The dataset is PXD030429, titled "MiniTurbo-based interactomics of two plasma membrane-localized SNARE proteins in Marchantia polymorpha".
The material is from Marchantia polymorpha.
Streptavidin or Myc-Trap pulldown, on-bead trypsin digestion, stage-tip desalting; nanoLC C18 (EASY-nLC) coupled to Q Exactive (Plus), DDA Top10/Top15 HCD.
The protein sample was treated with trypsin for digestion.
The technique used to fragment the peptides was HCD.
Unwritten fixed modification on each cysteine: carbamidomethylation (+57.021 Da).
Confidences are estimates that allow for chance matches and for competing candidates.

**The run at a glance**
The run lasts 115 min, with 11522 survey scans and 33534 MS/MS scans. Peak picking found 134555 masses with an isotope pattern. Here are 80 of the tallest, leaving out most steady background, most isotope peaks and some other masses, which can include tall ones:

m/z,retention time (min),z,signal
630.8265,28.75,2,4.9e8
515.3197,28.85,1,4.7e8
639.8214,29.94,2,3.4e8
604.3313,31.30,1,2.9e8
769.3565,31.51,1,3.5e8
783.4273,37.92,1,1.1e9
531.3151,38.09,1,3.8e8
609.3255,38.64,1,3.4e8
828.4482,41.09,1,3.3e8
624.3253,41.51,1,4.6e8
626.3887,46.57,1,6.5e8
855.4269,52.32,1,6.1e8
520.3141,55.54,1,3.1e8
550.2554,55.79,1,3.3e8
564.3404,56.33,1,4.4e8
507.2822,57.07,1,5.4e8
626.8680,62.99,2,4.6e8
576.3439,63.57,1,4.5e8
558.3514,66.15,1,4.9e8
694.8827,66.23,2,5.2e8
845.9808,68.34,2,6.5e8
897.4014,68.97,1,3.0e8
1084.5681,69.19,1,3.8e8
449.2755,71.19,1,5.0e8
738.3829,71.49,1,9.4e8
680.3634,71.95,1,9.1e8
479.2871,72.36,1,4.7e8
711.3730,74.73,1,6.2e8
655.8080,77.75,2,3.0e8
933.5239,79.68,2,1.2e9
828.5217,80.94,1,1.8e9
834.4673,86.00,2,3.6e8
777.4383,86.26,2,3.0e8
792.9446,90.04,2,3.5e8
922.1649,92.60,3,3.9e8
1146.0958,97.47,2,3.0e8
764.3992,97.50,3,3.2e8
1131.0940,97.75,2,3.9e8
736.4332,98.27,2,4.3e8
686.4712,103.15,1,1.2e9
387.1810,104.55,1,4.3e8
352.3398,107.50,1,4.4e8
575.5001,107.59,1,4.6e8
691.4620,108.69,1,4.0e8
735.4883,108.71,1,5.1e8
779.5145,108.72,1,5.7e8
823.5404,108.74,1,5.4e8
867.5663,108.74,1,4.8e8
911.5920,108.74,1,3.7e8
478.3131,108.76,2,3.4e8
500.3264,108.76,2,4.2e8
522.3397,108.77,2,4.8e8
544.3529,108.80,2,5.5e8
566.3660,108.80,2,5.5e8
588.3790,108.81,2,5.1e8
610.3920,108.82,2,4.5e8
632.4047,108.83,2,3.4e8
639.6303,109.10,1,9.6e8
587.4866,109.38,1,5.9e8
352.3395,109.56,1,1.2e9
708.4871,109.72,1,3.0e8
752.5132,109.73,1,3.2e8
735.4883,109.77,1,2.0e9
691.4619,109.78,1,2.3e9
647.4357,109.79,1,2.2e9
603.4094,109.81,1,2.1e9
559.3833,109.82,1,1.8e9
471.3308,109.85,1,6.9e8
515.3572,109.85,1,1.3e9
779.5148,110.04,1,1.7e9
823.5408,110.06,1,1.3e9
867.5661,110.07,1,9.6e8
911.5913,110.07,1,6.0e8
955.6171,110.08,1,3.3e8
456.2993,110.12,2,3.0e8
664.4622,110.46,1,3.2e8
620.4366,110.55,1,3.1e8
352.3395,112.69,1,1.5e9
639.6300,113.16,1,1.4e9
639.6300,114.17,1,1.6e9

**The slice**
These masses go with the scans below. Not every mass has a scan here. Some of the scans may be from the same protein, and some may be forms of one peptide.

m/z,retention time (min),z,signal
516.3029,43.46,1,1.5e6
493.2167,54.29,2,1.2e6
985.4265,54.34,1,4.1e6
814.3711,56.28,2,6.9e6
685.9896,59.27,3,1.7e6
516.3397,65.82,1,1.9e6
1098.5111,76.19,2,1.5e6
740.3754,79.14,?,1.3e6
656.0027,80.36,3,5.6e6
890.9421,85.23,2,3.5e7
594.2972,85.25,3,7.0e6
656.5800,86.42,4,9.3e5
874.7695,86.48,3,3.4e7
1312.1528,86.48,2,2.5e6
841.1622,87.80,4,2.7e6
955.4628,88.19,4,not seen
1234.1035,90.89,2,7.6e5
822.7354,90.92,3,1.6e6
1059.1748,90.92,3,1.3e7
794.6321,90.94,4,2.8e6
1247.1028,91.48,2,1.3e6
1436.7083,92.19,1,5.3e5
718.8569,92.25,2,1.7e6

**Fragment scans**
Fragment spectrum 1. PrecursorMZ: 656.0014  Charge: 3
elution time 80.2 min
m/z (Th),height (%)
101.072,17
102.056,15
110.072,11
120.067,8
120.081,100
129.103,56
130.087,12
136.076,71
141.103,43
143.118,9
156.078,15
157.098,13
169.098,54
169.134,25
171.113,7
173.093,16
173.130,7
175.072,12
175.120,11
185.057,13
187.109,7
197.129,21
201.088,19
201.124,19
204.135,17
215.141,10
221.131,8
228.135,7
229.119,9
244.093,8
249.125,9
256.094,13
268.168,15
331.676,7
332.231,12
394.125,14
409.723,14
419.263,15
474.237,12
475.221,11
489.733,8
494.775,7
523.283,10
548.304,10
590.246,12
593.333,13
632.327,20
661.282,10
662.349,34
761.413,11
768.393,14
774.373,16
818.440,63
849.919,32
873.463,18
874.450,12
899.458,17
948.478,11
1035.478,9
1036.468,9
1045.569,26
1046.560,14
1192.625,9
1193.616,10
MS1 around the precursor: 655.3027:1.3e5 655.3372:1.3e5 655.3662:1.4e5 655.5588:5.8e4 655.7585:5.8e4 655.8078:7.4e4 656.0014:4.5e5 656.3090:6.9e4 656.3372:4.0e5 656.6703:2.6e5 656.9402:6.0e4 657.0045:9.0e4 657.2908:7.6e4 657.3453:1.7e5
Top hit: APVYDDLFGGLGVNESKGK (99%)
Protein: J domain-containing protein (AXG93_2189s1230, A0A176WQV3)
Assigned peaks:
102.06 → immonium E
120.08 → immonium F
129.10 → y1-H2O
130.09 → y1-NH3
136.08 → immonium Y
141.10 → a2
143.12 → int. GL-CO
157.10 → int. GV
169.10 → b2
169.13 → int. PV-CO
171.11 → int. GL
187.11 → y2-NH3
197.13 → int. PV
201.12 → int. DL-CO
204.14 → y2
228.14 → int. GGL
229.12 → int. DL
244.09 → int. NE
268.17 → b3
331.68 → y6(2+)
332.23 → y3
394.13 → int. YDD
409.72 → y8(2+)
419.26 → y4
475.22 → int. PVYD
494.78 → y10(2+)
523.28 → y11(2+)
548.30 → y5
590.25 → int. PVYDD
632.33 → y18(3+)
661.28 → b6
662.35 → y6
761.41 → y7
768.39 → y15(2+)
774.37 → b7
818.44 → y8
849.92 → y16(2+)
899.46 → y17(2+)
1035.48 → b10
1045.57 → y11
1192.63 → y12

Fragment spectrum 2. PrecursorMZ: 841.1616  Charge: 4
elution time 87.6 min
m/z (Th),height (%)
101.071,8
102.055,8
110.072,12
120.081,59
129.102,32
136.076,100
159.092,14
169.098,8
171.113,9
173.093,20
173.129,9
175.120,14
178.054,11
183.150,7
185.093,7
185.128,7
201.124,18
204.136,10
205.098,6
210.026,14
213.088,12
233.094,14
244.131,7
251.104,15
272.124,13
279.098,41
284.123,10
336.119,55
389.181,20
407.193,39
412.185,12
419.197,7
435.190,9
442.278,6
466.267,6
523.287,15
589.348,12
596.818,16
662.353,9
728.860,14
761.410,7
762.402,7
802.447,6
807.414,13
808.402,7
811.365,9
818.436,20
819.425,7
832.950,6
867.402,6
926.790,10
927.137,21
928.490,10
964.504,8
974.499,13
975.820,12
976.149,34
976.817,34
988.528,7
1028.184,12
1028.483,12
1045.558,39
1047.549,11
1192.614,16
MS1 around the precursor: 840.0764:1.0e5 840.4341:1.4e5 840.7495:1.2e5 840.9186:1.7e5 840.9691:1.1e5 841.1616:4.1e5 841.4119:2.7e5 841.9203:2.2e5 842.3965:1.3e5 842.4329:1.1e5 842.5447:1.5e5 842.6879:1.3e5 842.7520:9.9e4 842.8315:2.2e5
Top hit: YDGVFGEAQEAARAPVYDDLFGGLGVNESKGK with an M+2 precursor (90%)
Protein: J domain-containing protein (AXG93_2189s1230, A0A176WQV3)
Assigned peaks:
101.07 → immonium Q
102.06 → immonium E
120.08 → immonium F
129.10 → y1-H2O
136.08 → immonium Y
169.10 → int. AP
171.11 → int. GL
204.14 → y2
205.10 → int. FG
251.10 → a2
272.12 → int. DGV
279.10 → b2
336.12 → b3
407.19 → a4
435.19 → b4
466.27 → y9(2+)
523.29 → y11(2+)
596.82 → y12(2+)
662.35 → y6
761.41 → y7
818.44 → y8
926.79 → y27(3+)
974.50 → y19-H2O(2+)
975.82 → y28(3+)
976.15 → y28(3+) iso1
988.53 → y10
1045.56 → y11
1192.61 → y12

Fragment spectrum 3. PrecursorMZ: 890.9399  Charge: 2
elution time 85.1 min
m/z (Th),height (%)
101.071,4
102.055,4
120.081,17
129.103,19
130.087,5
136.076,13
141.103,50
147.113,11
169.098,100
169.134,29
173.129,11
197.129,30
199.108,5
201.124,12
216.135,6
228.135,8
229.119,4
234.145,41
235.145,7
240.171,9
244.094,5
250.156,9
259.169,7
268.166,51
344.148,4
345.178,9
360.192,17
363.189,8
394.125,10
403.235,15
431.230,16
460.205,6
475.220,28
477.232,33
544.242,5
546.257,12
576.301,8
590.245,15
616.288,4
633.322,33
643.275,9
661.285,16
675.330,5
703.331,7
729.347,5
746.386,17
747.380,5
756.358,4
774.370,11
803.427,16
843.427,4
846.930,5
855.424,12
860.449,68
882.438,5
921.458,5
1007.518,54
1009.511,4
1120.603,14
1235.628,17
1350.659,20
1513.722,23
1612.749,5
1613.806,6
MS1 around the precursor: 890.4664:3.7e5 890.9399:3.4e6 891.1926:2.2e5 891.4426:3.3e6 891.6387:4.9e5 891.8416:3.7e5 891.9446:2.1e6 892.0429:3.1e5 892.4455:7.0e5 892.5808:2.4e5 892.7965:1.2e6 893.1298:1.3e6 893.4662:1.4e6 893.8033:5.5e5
Against scan 1, this peptide measures about 185.12 Da lighter. Recurring here: scan 1's b2, b3, b6 and b7. Shifted by that mass: scan 1's y3 to 147.11 (y1 here), y4 to 234.15 (y2 here), y5 to 363.19 (y3 here), y6 to 477.23 (y4 here), y7 to 576.30 (y5 here).
Top hit: APVYDDLFGGLGVNESK (99%)
Protein: J domain-containing protein (AXG93_2189s1230, A0A176WQV3)
Assigned peaks:
102.06 → immonium E
120.08 → immonium F
129.10 → y1-H2O
130.09 → y1-NH3
136.08 → immonium Y
141.10 → a2
147.11 → y1
169.10 → b2
169.13 → int. PV-CO
197.13 → int. PV
201.12 → int. DL-CO
216.14 → y2-H2O
228.14 → int. GGL
229.12 → int. DL
234.15 → y2
240.17 → a3
244.09 → int. NE
250.16 → b3-H2O
268.17 → b3
344.15 → int. DDL
345.18 → y3-H2O
360.19 → int. PVY
363.19 → y3
394.13 → int. YDD
403.24 → a4
431.23 → b4
460.21 → y4-NH3
475.22 → int. PVYD
477.23 → y4
546.26 → b5
576.30 → y5
590.25 → int. PVYDD
633.32 → y6
643.28 → b6-H2O
661.29 → b6
703.33 → int. PVYDDL
756.36 → b7-H2O
774.37 → b7
803.43 → y8
843.43 → y9-NH3
855.42 → y16(2+)
860.45 → y9
882.44 → precursor-NH3(2+)
1007.52 → y10
1120.60 → y11
1235.63 → y12
1350.66 → y13
1513.72 → y14

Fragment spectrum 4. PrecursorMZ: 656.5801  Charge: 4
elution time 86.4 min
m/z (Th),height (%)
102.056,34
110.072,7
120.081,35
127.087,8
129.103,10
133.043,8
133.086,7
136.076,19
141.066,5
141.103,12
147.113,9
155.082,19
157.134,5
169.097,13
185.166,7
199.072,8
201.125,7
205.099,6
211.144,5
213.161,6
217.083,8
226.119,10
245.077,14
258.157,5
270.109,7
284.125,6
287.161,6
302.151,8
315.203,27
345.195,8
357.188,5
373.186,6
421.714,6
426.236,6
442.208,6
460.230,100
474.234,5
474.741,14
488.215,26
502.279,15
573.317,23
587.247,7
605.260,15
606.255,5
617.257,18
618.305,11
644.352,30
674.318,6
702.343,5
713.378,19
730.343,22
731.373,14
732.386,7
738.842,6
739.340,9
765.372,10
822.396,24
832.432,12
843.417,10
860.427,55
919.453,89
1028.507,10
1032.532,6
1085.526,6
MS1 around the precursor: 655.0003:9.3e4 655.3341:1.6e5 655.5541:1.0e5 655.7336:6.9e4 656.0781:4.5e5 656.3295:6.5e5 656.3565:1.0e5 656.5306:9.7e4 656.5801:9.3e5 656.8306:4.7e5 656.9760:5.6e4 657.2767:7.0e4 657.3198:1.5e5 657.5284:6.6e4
Top hit: RTPFAASEPAGFDELLPGFSSEPAK with an M+2 precursor (99%)
Protein: J domain-containing protein (AXG93_2189s1230, A0A176WQV3)
Assigned peaks:
102.06 → immonium E
120.08 → immonium F
127.09 → int. PG-CO
129.10 → y1-H2O
141.10 → int. PA-CO
147.11 → y1
155.08 → int. PG
169.10 → int. PA
199.07 → int. SE-H2O
201.13 → y2-NH3
205.10 → int. GF
211.14 → int. LP
217.08 → int. SE
226.12 → int. PAG
245.08 → int. DE
258.16 → b2
287.16 → b5(2+)
302.15 → int. PGF
315.20 → y3
357.19 → b7-H2O(2+)
373.19 → int. PAGF
421.71 → b8-H2O(2+)
426.24 → y4-H2O
460.23 → y9(2+)
474.23 → int. PFAAS
488.22 → int. PAGFD
502.28 → b4
573.32 → b5
605.26 → int. PGFSSE
617.26 → int. PAGFDE
618.31 → y6
644.35 → b6
674.32 → b13(2+)
713.38 → b7-H2O
731.37 → b7
738.84 → b14(2+)
739.34 → b14(2+) iso1
765.37 → y7
822.40 → y8
832.43 → a8
843.42 → b16-NH3(2+)
860.43 → b8
919.45 → y9
1028.51 → b10
1032.53 → y10
1085.53 → b11

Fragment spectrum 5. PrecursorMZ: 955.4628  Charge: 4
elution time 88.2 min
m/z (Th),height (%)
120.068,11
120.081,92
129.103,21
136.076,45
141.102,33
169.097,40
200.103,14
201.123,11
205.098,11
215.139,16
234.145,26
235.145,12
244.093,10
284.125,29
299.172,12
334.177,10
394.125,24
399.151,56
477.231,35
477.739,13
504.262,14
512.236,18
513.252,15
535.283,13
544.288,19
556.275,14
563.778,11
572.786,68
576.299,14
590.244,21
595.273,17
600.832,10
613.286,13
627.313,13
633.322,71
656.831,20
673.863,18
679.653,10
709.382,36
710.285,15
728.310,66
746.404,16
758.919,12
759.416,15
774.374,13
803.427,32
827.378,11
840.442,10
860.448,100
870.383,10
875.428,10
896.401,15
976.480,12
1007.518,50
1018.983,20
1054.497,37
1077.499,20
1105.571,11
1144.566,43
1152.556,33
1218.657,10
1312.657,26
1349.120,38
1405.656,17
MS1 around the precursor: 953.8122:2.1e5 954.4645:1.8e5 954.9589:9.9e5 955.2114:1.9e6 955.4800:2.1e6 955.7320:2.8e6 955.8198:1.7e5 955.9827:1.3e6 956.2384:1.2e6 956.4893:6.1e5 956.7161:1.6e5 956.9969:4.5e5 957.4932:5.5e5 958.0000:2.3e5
Top hit: SSSAGPRYDGVFGEAQEAARAPVYDDLFGGLGVNESK with an M+2 precursor (90%)
Protein: J domain-containing protein (AXG93_2189s1230, A0A176WQV3)
Assigned peaks:
120.08 → immonium F
129.10 → y1-H2O
136.08 → immonium Y
141.10 → int. AP-CO
169.10 → int. AP
200.10 → int. AQ
205.10 → int. FG
234.15 → y2
244.09 → b3-H2O
394.13 → int. YDD
477.23 → y4
504.26 → y10(2+)
576.30 → y5
590.24 → int. PVYDD
633.32 → y6
679.65 → b20(3+)
746.40 → y7
803.43 → y8
860.45 → y9
896.40 → b18-H2O(2+)
1007.52 → y10
1018.98 → b20(2+)
1054.50 → b21(2+)
1077.50 → b11
1152.56 → b23(2+)
1349.12 → b26(2+)
1405.66 → b27(2+)

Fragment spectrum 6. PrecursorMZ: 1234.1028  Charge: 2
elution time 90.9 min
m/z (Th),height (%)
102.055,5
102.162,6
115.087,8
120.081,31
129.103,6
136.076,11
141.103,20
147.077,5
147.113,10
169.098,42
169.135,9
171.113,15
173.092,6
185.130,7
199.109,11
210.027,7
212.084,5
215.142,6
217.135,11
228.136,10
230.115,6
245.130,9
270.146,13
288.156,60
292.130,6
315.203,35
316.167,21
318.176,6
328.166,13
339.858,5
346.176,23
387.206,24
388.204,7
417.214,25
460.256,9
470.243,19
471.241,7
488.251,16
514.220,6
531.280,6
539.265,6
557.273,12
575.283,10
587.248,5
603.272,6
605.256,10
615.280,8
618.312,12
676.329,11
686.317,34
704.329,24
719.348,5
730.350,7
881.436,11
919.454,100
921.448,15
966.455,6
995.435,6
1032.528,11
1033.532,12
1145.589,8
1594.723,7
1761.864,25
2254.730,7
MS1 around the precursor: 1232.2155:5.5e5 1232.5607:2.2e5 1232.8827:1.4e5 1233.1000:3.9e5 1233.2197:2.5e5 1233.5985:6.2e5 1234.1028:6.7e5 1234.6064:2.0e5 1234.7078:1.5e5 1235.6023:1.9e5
Top hit: TPFAASEPAGFDELLPGFSSEPAK with an M+2 precursor (99%)
Protein: J domain-containing protein (AXG93_2189s1230, A0A176WQV3)
Assigned peaks:
102.06 → immonium E
120.08 → immonium F
129.10 → y1-H2O
141.10 → int. PA-CO
147.11 → y1
169.10 → int. PA
171.11 → a2
199.11 → b2
217.14 → int. PF-CO
230.12 → int. AAS
245.13 → int. PF
292.13 → int. GFS
315.20 → y3
316.17 → int. PFA
318.18 → a3
328.17 → b3-H2O
346.18 → b3
387.21 → int. PFAA
417.21 → b4
460.26 → a5
470.24 → b5-H2O
488.25 → b5
531.28 → y5
557.27 → b6-H2O
575.28 → b6
605.26 → int. PGFSSE
618.31 → y6
676.33 → a7
686.32 → b7-H2O
704.33 → b7
881.44 → y17(2+)
919.45 → y9
1032.53 → y10
1033.53 → y10 iso1
1761.86 → y17

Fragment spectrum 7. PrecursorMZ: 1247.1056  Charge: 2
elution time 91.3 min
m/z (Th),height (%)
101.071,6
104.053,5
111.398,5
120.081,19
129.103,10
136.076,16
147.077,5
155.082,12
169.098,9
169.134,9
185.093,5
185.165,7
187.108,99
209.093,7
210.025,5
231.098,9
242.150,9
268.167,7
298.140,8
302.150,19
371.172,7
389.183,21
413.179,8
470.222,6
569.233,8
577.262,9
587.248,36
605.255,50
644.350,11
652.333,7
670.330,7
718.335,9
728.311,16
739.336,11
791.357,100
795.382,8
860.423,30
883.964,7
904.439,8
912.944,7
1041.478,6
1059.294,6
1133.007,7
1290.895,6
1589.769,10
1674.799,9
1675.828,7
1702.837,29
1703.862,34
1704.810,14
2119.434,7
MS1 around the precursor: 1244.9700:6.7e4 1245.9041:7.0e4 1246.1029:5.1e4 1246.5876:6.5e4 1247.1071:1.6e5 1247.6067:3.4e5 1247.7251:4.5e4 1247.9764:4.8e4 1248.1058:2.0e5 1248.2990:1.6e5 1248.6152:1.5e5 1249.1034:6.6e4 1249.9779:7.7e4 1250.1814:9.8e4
Top hit: RTPFAASEPAGFDELLPGFSSEPA (60%); alternatively something else (40%)
Protein: J domain-containing protein (AXG93_2189s1230, A0A176WQV3), if the peptide is right
Assigned peaks:
120.08 → immonium F
155.08 → int. PG
169.10 → y2-H2O
187.11 → y2
268.17 → int. LPG
298.14 → y3-H2O
302.15 → int. PGF
389.18 → int. PGFS
605.26 → int. PGFSSE
644.35 → b6
791.36 → y8
795.38 → b15(2+)
860.42 → b8
904.44 → y9
1589.77 → b15
1702.84 → b16

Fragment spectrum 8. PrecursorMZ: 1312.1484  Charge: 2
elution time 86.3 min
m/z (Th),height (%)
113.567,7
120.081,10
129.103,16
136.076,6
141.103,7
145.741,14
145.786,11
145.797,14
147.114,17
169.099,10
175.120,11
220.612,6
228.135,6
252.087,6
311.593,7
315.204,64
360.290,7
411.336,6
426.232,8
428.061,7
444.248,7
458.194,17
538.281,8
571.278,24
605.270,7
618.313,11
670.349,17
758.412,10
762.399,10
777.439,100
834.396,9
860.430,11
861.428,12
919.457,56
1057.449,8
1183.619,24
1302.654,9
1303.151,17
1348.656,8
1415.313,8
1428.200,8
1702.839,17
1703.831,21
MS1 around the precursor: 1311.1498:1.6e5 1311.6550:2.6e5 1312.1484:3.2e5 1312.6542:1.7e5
Top hit: RTPFAASEPAGFDELLPGFSSEPAK with an M+2 precursor (90%)
Protein: J domain-containing protein (AXG93_2189s1230, A0A176WQV3)
Assigned peaks:
120.08 → immonium F
129.10 → y1-H2O
147.11 → y1
315.20 → y3
444.25 → y4
618.31 → y6
860.43 → b8
861.43 → b8 iso1
919.46 → y9
1702.84 → b16
1703.83 → b16 iso1

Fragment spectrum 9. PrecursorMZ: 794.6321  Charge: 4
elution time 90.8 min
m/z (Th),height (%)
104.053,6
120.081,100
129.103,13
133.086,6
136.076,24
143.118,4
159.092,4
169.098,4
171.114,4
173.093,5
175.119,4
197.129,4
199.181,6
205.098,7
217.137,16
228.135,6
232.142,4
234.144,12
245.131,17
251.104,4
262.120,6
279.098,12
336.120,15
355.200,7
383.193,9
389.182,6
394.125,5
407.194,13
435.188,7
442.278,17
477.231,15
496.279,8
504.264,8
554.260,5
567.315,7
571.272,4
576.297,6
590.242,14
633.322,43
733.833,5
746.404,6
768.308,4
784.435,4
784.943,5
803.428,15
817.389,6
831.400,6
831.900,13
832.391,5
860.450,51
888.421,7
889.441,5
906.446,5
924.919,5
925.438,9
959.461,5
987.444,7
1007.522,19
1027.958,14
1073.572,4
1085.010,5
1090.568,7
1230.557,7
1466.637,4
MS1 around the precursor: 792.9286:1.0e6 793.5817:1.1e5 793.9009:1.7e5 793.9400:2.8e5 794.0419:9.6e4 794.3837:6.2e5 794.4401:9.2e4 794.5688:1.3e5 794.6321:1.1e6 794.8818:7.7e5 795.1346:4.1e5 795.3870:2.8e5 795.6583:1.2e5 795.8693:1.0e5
Top hit: YDGVFGEAQEAARAPVYDDLFGGLGVNESK with an M+1 precursor (90%)
Protein: J domain-containing protein (AXG93_2189s1230, A0A176WQV3)
Assigned peaks:
120.08 → immonium F
129.10 → y1-H2O
136.08 → immonium Y
143.12 → int. GL-CO
169.10 → int. AP
171.11 → int. GL
173.09 → y3-H2O(2+)
197.13 → int. PV
205.10 → int. FG
228.14 → int. GGL
234.14 → y2
251.10 → a2
262.12 → int. FGG
279.10 → b2
336.12 → b3
394.13 → int. YDD
407.19 → a4
435.19 → b4
477.23 → y4
504.26 → y10(2+)
576.30 → y5
590.24 → int. PVYDD
633.32 → y6
746.40 → y7
803.43 → y8
831.40 → b16(2+)
831.90 → b16(2+) iso1
860.45 → y9
1007.52 → y10
1027.96 → b19(2+)

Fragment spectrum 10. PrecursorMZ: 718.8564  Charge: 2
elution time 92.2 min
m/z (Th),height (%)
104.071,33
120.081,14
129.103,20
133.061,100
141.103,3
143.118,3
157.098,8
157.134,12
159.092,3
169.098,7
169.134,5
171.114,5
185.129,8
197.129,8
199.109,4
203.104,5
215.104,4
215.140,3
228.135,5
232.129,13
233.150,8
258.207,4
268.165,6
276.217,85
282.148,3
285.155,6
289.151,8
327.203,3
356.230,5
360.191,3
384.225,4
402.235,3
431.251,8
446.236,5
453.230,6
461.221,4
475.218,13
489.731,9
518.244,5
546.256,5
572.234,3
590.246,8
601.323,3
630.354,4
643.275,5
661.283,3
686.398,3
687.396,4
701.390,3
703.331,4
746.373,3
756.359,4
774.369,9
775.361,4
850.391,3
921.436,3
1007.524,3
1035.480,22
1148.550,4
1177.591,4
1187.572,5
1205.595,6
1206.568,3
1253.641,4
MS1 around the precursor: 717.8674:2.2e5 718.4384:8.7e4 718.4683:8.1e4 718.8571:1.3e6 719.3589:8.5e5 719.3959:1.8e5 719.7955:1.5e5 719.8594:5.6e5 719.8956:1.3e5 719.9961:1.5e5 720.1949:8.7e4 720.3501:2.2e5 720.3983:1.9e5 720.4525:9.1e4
Compared with scan 3, the neutral mass is about 344.17 Da lighter. Shared peaks include scan 3's b2, b3, b5, b6 and b7. Shifted by that mass: that scan's y4 to 133.06 (y1 here), y5 to 232.13 (y2 here), y6 to 289.15 (y3 here).
Top hit: APVYDDLFGGLGVN (99%)
Protein: J domain-containing protein (AXG93_2189s1230, A0A176WQV3)
Assigned peaks:
120.08 → immonium F
133.06 → y1
141.10 → a2
169.10 → b2
215.10 → y2-NH3
228.14 → int. GGL
232.13 → y2
268.17 → b3
285.16 → int. GGLG
289.15 → y3
327.20 → int. GLGV
360.19 → int. PVY
384.23 → y4-H2O
402.24 → y4
475.22 → int. PVYD
546.26 → b5
590.25 → int. PVYDD
643.28 → b6-H2O
661.28 → b6
703.33 → int. PVYDDL
746.37 → a7
756.36 → b7-H2O
774.37 → b7
921.44 → b8
1035.48 → b10
1177.59 → a12
1187.57 → b12-H2O
1205.60 → b12

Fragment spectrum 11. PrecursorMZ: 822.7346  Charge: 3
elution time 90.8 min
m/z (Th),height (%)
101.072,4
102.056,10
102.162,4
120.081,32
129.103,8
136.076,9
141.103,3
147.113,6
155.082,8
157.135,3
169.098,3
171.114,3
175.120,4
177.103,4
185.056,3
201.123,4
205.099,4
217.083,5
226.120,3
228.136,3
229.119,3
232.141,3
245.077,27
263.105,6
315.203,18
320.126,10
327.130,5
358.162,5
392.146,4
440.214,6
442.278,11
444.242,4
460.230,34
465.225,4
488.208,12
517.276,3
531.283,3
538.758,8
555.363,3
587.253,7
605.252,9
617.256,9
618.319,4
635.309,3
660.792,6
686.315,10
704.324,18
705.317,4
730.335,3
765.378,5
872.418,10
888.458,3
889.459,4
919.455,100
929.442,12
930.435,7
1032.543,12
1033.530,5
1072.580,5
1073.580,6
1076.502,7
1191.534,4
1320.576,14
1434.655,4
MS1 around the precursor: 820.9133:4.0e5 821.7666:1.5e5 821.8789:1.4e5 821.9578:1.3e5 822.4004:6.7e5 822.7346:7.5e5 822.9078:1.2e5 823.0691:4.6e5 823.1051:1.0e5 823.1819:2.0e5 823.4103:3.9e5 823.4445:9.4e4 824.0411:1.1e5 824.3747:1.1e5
Top hit: TPFAASEPAGFDELLPGFSSEPAK with an M+1 precursor (98%)
Protein: J domain-containing protein (AXG93_2189s1230, A0A176WQV3)
Assigned peaks:
102.06 → immonium E
120.08 → immonium F
129.10 → y1-H2O
141.10 → int. PA-CO
147.11 → y1
155.08 → int. PG
169.10 → int. PA
171.11 → a2
177.10 → int. GF-CO
201.12 → y2-NH3
205.10 → int. GF
217.08 → int. SE
226.12 → int. PAG
245.08 → int. DE
263.11 → int. FD
315.20 → y3
320.13 → int. GFD
358.16 → int. DEL
392.15 → int. FDE
444.24 → y4
460.23 → y9(2+)
531.28 → y5
617.26 → int. PAGFDE
618.32 → y6
686.32 → b7-H2O
704.32 → b7
765.38 → y7
872.42 → b9
919.46 → y9
929.44 → b10
1032.54 → y10
1076.50 → b11
1191.53 → b12
1320.58 → b13

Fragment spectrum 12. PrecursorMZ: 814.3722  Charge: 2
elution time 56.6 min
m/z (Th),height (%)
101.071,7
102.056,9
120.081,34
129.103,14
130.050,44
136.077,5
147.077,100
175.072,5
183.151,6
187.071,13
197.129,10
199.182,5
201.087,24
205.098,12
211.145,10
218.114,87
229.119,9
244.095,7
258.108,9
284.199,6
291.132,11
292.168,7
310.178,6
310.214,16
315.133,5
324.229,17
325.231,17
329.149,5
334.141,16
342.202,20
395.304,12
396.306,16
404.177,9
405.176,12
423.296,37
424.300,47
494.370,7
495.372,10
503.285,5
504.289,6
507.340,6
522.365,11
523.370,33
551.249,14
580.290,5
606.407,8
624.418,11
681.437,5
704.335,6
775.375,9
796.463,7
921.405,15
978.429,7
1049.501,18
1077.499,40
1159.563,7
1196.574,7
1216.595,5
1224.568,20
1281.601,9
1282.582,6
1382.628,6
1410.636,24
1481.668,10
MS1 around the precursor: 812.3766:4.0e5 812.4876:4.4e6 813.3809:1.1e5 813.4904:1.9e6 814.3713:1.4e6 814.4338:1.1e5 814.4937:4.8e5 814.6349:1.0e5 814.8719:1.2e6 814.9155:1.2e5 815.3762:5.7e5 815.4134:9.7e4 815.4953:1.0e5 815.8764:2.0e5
Top hit: SSSAGPRYDGVFGEAQ (99%)
Protein: J domain-containing protein (AXG93_2189s1230, A0A176WQV3)
Assigned peaks:
101.07 → immonium Q
102.06 → immonium E
120.08 → immonium F
130.05 → y1-NH3
136.08 → immonium Y
147.08 → y1
175.07 → b2
187.07 → int. GE
201.09 → y2-NH3
205.10 → int. FG
218.11 → y2
244.10 → b3-H2O
258.11 → int. GEA
315.13 → b4-H2O
329.15 → y3-H2O
334.14 → int. FGE
404.18 → y4
405.18 → int. FGEA
551.25 → y5
921.41 → b9
978.43 → b10
1049.50 → a11
1077.50 → b11
1196.57 → a12
1224.57 → b12
1281.60 → b13
1382.63 → a14
1410.64 → b14
1481.67 → b15

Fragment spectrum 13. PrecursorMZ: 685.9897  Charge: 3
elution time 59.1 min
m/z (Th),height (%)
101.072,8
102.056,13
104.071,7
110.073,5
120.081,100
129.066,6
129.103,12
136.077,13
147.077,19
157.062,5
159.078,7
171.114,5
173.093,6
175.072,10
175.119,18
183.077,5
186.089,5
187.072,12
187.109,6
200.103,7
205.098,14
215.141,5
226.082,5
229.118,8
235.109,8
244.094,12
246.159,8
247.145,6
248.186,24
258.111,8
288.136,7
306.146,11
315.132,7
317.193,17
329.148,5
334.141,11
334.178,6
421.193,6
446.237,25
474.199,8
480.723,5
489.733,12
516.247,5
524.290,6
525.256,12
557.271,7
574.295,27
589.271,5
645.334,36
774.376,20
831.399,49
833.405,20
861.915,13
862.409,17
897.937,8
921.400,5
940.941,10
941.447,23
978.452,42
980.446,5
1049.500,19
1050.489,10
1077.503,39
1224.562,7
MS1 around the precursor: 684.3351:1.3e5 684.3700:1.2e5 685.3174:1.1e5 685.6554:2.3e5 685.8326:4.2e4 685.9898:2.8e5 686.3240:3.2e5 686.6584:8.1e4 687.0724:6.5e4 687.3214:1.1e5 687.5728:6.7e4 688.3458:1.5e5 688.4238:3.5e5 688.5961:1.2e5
Top hit: SSSAGPRYDGVFGEAQEAAR with an M+1 precursor (99%)
Protein: J domain-containing protein (AXG93_2189s1230, A0A176WQV3)
Assigned peaks:
101.07 → immonium Q
102.06 → immonium E
120.08 → immonium F
129.07 → int. AG
136.08 → immonium Y
147.08 → a2
157.06 → b2-H2O
159.08 → int. SA
175.07 → b2
175.12 → y1
187.07 → int. GE
200.10 → int. AQ
205.10 → int. FG
244.09 → b3-H2O
246.16 → y2
247.15 → int. VF
258.11 → int. QE
315.13 → b4-H2O
317.19 → y3
329.15 → int. EAQ
334.14 → int. FGE
446.24 → y4
489.73 → y9(2+)
557.27 → y5-NH3
574.30 → y5
589.27 → int. PRYDG
645.33 → y6
774.38 → y7
831.40 → y8
833.41 → y15(2+)
861.92 → y16(2+)
862.41 → y16(2+) iso1
921.40 → b9
1049.50 → a11
1077.50 → b11
1224.56 → b12

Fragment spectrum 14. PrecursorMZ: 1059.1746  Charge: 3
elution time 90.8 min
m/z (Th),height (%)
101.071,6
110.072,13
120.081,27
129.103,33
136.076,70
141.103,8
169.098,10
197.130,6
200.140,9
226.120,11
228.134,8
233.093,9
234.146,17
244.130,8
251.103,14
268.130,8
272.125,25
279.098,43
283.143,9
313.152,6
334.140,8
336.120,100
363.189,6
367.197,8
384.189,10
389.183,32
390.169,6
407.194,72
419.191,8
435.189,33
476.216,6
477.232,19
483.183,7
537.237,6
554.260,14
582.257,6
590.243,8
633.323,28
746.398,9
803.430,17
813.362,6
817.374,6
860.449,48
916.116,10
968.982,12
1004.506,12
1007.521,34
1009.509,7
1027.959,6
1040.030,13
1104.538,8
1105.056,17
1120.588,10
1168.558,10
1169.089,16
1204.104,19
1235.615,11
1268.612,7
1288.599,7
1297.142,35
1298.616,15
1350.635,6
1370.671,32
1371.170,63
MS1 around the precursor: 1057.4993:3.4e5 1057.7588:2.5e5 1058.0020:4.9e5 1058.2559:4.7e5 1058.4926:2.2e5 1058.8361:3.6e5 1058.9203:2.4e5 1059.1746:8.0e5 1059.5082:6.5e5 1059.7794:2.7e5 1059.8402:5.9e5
Top hit: YDGVFGEAQEAARAPVYDDLFGGLGVNESK with an M+1 precursor (99%)
Protein: J domain-containing protein (AXG93_2189s1230, A0A176WQV3)
Assigned peaks:
101.07 → immonium Q
120.08 → immonium F
129.10 → y1-H2O
136.08 → immonium Y
141.10 → int. AP-CO
169.10 → int. AP
197.13 → int. PV
228.13 → int. GGL
234.15 → y2
251.10 → a2
272.13 → int. DGV
279.10 → b2
334.14 → int. FGE
336.12 → b3
363.19 → y3
407.19 → a4
419.19 → int. DGVF
435.19 → b4
477.23 → y4
554.26 → a5
582.26 → b5
590.24 → int. PVYDD
633.32 → y6
746.40 → y7
803.43 → y8
860.45 → y9
968.98 → y18(2+)
1004.51 → y19(2+)
1007.52 → y10
1027.96 → b19(2+)
1040.03 → y20(2+)
1104.54 → y21(2+)
1120.59 → y11
1168.56 → y22(2+)
1204.10 → y23(2+)
1235.62 → y12
1268.61 → y24(2+)
1288.60 → y25-NH3(2+)
1297.14 → y25(2+)
1350.64 → y13
1370.67 → y26(2+)
1371.17 → y26(2+) iso1

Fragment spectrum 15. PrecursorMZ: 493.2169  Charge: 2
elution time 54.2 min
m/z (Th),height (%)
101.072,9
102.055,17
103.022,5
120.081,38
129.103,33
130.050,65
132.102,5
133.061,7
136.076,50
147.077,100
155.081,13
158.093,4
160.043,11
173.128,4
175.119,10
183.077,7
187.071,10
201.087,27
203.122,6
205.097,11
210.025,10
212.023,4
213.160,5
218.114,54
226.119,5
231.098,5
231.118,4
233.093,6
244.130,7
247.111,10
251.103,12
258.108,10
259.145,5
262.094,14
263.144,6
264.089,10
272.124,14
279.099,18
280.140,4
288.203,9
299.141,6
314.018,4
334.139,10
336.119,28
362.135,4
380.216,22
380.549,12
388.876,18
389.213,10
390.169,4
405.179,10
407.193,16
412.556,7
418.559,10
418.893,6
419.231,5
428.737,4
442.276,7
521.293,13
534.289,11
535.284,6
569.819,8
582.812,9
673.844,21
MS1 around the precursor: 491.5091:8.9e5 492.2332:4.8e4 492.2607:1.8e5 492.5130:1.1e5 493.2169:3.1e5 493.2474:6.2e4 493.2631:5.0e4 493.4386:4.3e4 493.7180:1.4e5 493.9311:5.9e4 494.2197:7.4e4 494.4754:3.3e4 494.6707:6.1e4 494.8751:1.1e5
Relative to scan 12, the neutral mass is about 642.31 Da lighter. Shared peaks include that scan's y1 and y2. Shifted by that mass: that scan's b9 to 279.10 (b2 here), b10 to 336.12 (b3 here).
Top hit: YDGVFGEAQ (95%)
Protein: J domain-containing protein (AXG93_2189s1230, A0A176WQV3)
Assigned peaks:
101.07 → immonium Q
102.06 → immonium E
120.08 → immonium F
130.05 → y1-NH3
136.08 → immonium Y
147.08 → y1
187.07 → int. GE
201.09 → y2-NH3
205.10 → int. FG
218.11 → y2
251.10 → a2
258.11 → int. GEA
272.12 → int. DGV
279.10 → b2
334.14 → int. FGE
336.12 → b3
405.18 → int. FGEA

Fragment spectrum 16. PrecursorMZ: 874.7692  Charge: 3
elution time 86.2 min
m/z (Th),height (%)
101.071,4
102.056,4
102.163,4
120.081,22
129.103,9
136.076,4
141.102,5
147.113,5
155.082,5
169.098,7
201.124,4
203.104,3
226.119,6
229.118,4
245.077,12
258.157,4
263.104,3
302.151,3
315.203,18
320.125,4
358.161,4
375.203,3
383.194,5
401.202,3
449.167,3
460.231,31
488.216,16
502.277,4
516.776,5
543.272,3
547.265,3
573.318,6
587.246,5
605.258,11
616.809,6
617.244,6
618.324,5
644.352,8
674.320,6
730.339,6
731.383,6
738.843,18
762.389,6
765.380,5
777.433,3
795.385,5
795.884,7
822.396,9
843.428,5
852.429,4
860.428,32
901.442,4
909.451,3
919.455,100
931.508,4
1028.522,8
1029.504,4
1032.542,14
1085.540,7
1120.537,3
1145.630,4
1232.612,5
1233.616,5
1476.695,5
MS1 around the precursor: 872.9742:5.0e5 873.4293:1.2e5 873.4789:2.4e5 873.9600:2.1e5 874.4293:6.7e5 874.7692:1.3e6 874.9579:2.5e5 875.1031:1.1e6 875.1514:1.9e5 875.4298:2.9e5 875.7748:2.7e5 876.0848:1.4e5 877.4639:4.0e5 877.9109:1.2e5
Top hit: RTPFAASEPAGFDELLPGFSSEPAK with an M+1 precursor (99%)
Protein: J domain-containing protein (AXG93_2189s1230, A0A176WQV3)
Assigned peaks:
102.06 → immonium E
120.08 → immonium F
129.10 → y1-H2O
141.10 → int. PA-CO
147.11 → y1
155.08 → int. PG
169.10 → int. PA
201.12 → y2-NH3
226.12 → int. PAG
245.08 → int. DE
258.16 → b2
263.10 → int. FD
302.15 → int. PGF
315.20 → y3
320.13 → int. GFD
358.16 → int. DEL
383.19 → y7(2+)
449.17 → int. GFDE
460.23 → y9(2+)
488.22 → int. PAGFD
502.28 → b4
516.78 → y10(2+)
543.27 → b11(2+)
573.32 → b5
605.26 → int. PGFSSE
616.81 → b12(2+)
644.35 → b6
674.32 → b13(2+)
730.34 → b14-NH3(2+)
731.38 → b7
738.84 → b14(2+)
765.38 → y7
795.39 → b15(2+)
795.88 → b15(2+) iso1
822.40 → y8
860.43 → b8
901.44 → y9-H2O
919.46 → y9
1028.52 → b10
1032.54 → y10
1085.54 → b11
1145.63 → y11
1232.61 → b12
1233.62 → b12 iso1
1476.70 → b14

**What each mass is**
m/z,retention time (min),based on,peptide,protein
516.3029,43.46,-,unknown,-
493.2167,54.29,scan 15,YDGVFGEAQ,J domain-containing protein (A0A176WQV3)
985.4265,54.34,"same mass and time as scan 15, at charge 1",YDGVFGEAQ,J domain-containing protein (A0A176WQV3)
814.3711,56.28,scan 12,SSSAGPRYDGVFGEAQ,J domain-containing protein (A0A176WQV3)
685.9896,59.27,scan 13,SSSAGPRYDGVFGEAQEAAR with an M+1 precursor,J domain-containing protein (A0A176WQV3)
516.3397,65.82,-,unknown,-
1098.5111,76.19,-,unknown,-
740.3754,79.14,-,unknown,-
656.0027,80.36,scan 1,APVYDDLFGGLGVNESKGK,J domain-containing protein (A0A176WQV3)
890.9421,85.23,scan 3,APVYDDLFGGLGVNESK,J domain-containing protein (A0A176WQV3)
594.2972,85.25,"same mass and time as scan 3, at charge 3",APVYDDLFGGLGVNESK,J domain-containing protein (A0A176WQV3)
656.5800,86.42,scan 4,RTPFAASEPAGFDELLPGFSSEPAK with an M+2 precursor,J domain-containing protein (A0A176WQV3)
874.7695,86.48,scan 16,RTPFAASEPAGFDELLPGFSSEPAK with an M+1 precursor,J domain-containing protein (A0A176WQV3)
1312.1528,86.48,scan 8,RTPFAASEPAGFDELLPGFSSEPAK with an M+2 precursor,J domain-containing protein (A0A176WQV3)
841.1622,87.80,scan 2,YDGVFGEAQEAARAPVYDDLFGGLGVNESKGK with an M+2 precursor,J domain-containing protein (A0A176WQV3)
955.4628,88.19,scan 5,SSSAGPRYDGVFGEAQEAARAPVYDDLFGGLGVNESK with an M+2 precursor,J domain-containing protein (A0A176WQV3)
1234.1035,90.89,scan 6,TPFAASEPAGFDELLPGFSSEPAK with an M+2 precursor,J domain-containing protein (A0A176WQV3)
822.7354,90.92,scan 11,TPFAASEPAGFDELLPGFSSEPAK with an M+1 precursor,J domain-containing protein (A0A176WQV3)
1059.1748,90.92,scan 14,YDGVFGEAQEAARAPVYDDLFGGLGVNESK with an M+1 precursor,J domain-containing protein (A0A176WQV3)
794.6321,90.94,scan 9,YDGVFGEAQEAARAPVYDDLFGGLGVNESK with an M+1 precursor,J domain-containing protein (A0A176WQV3)
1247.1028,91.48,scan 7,RTPFAASEPAGFDELLPGFSSEPA (uncertain),"J domain-containing protein (A0A176WQV3), if the peptide is right"
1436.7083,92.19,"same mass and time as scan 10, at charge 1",APVYDDLFGGLGVN,J domain-containing protein (A0A176WQV3)
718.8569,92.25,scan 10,APVYDDLFGGLGVN,J domain-containing protein (A0A176WQV3)

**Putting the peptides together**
- Scans 1, 2, 3, 4, 5, 6, 8, 9, 10, 11, 12, 13, 14, 15 and 16: 11 peptides of J domain-containing protein (AXG93_2189s1230, A0A176WQV3). These scans cover residues 135-173 and 189-213 of its 949 residues. Scan 7 may belong here too.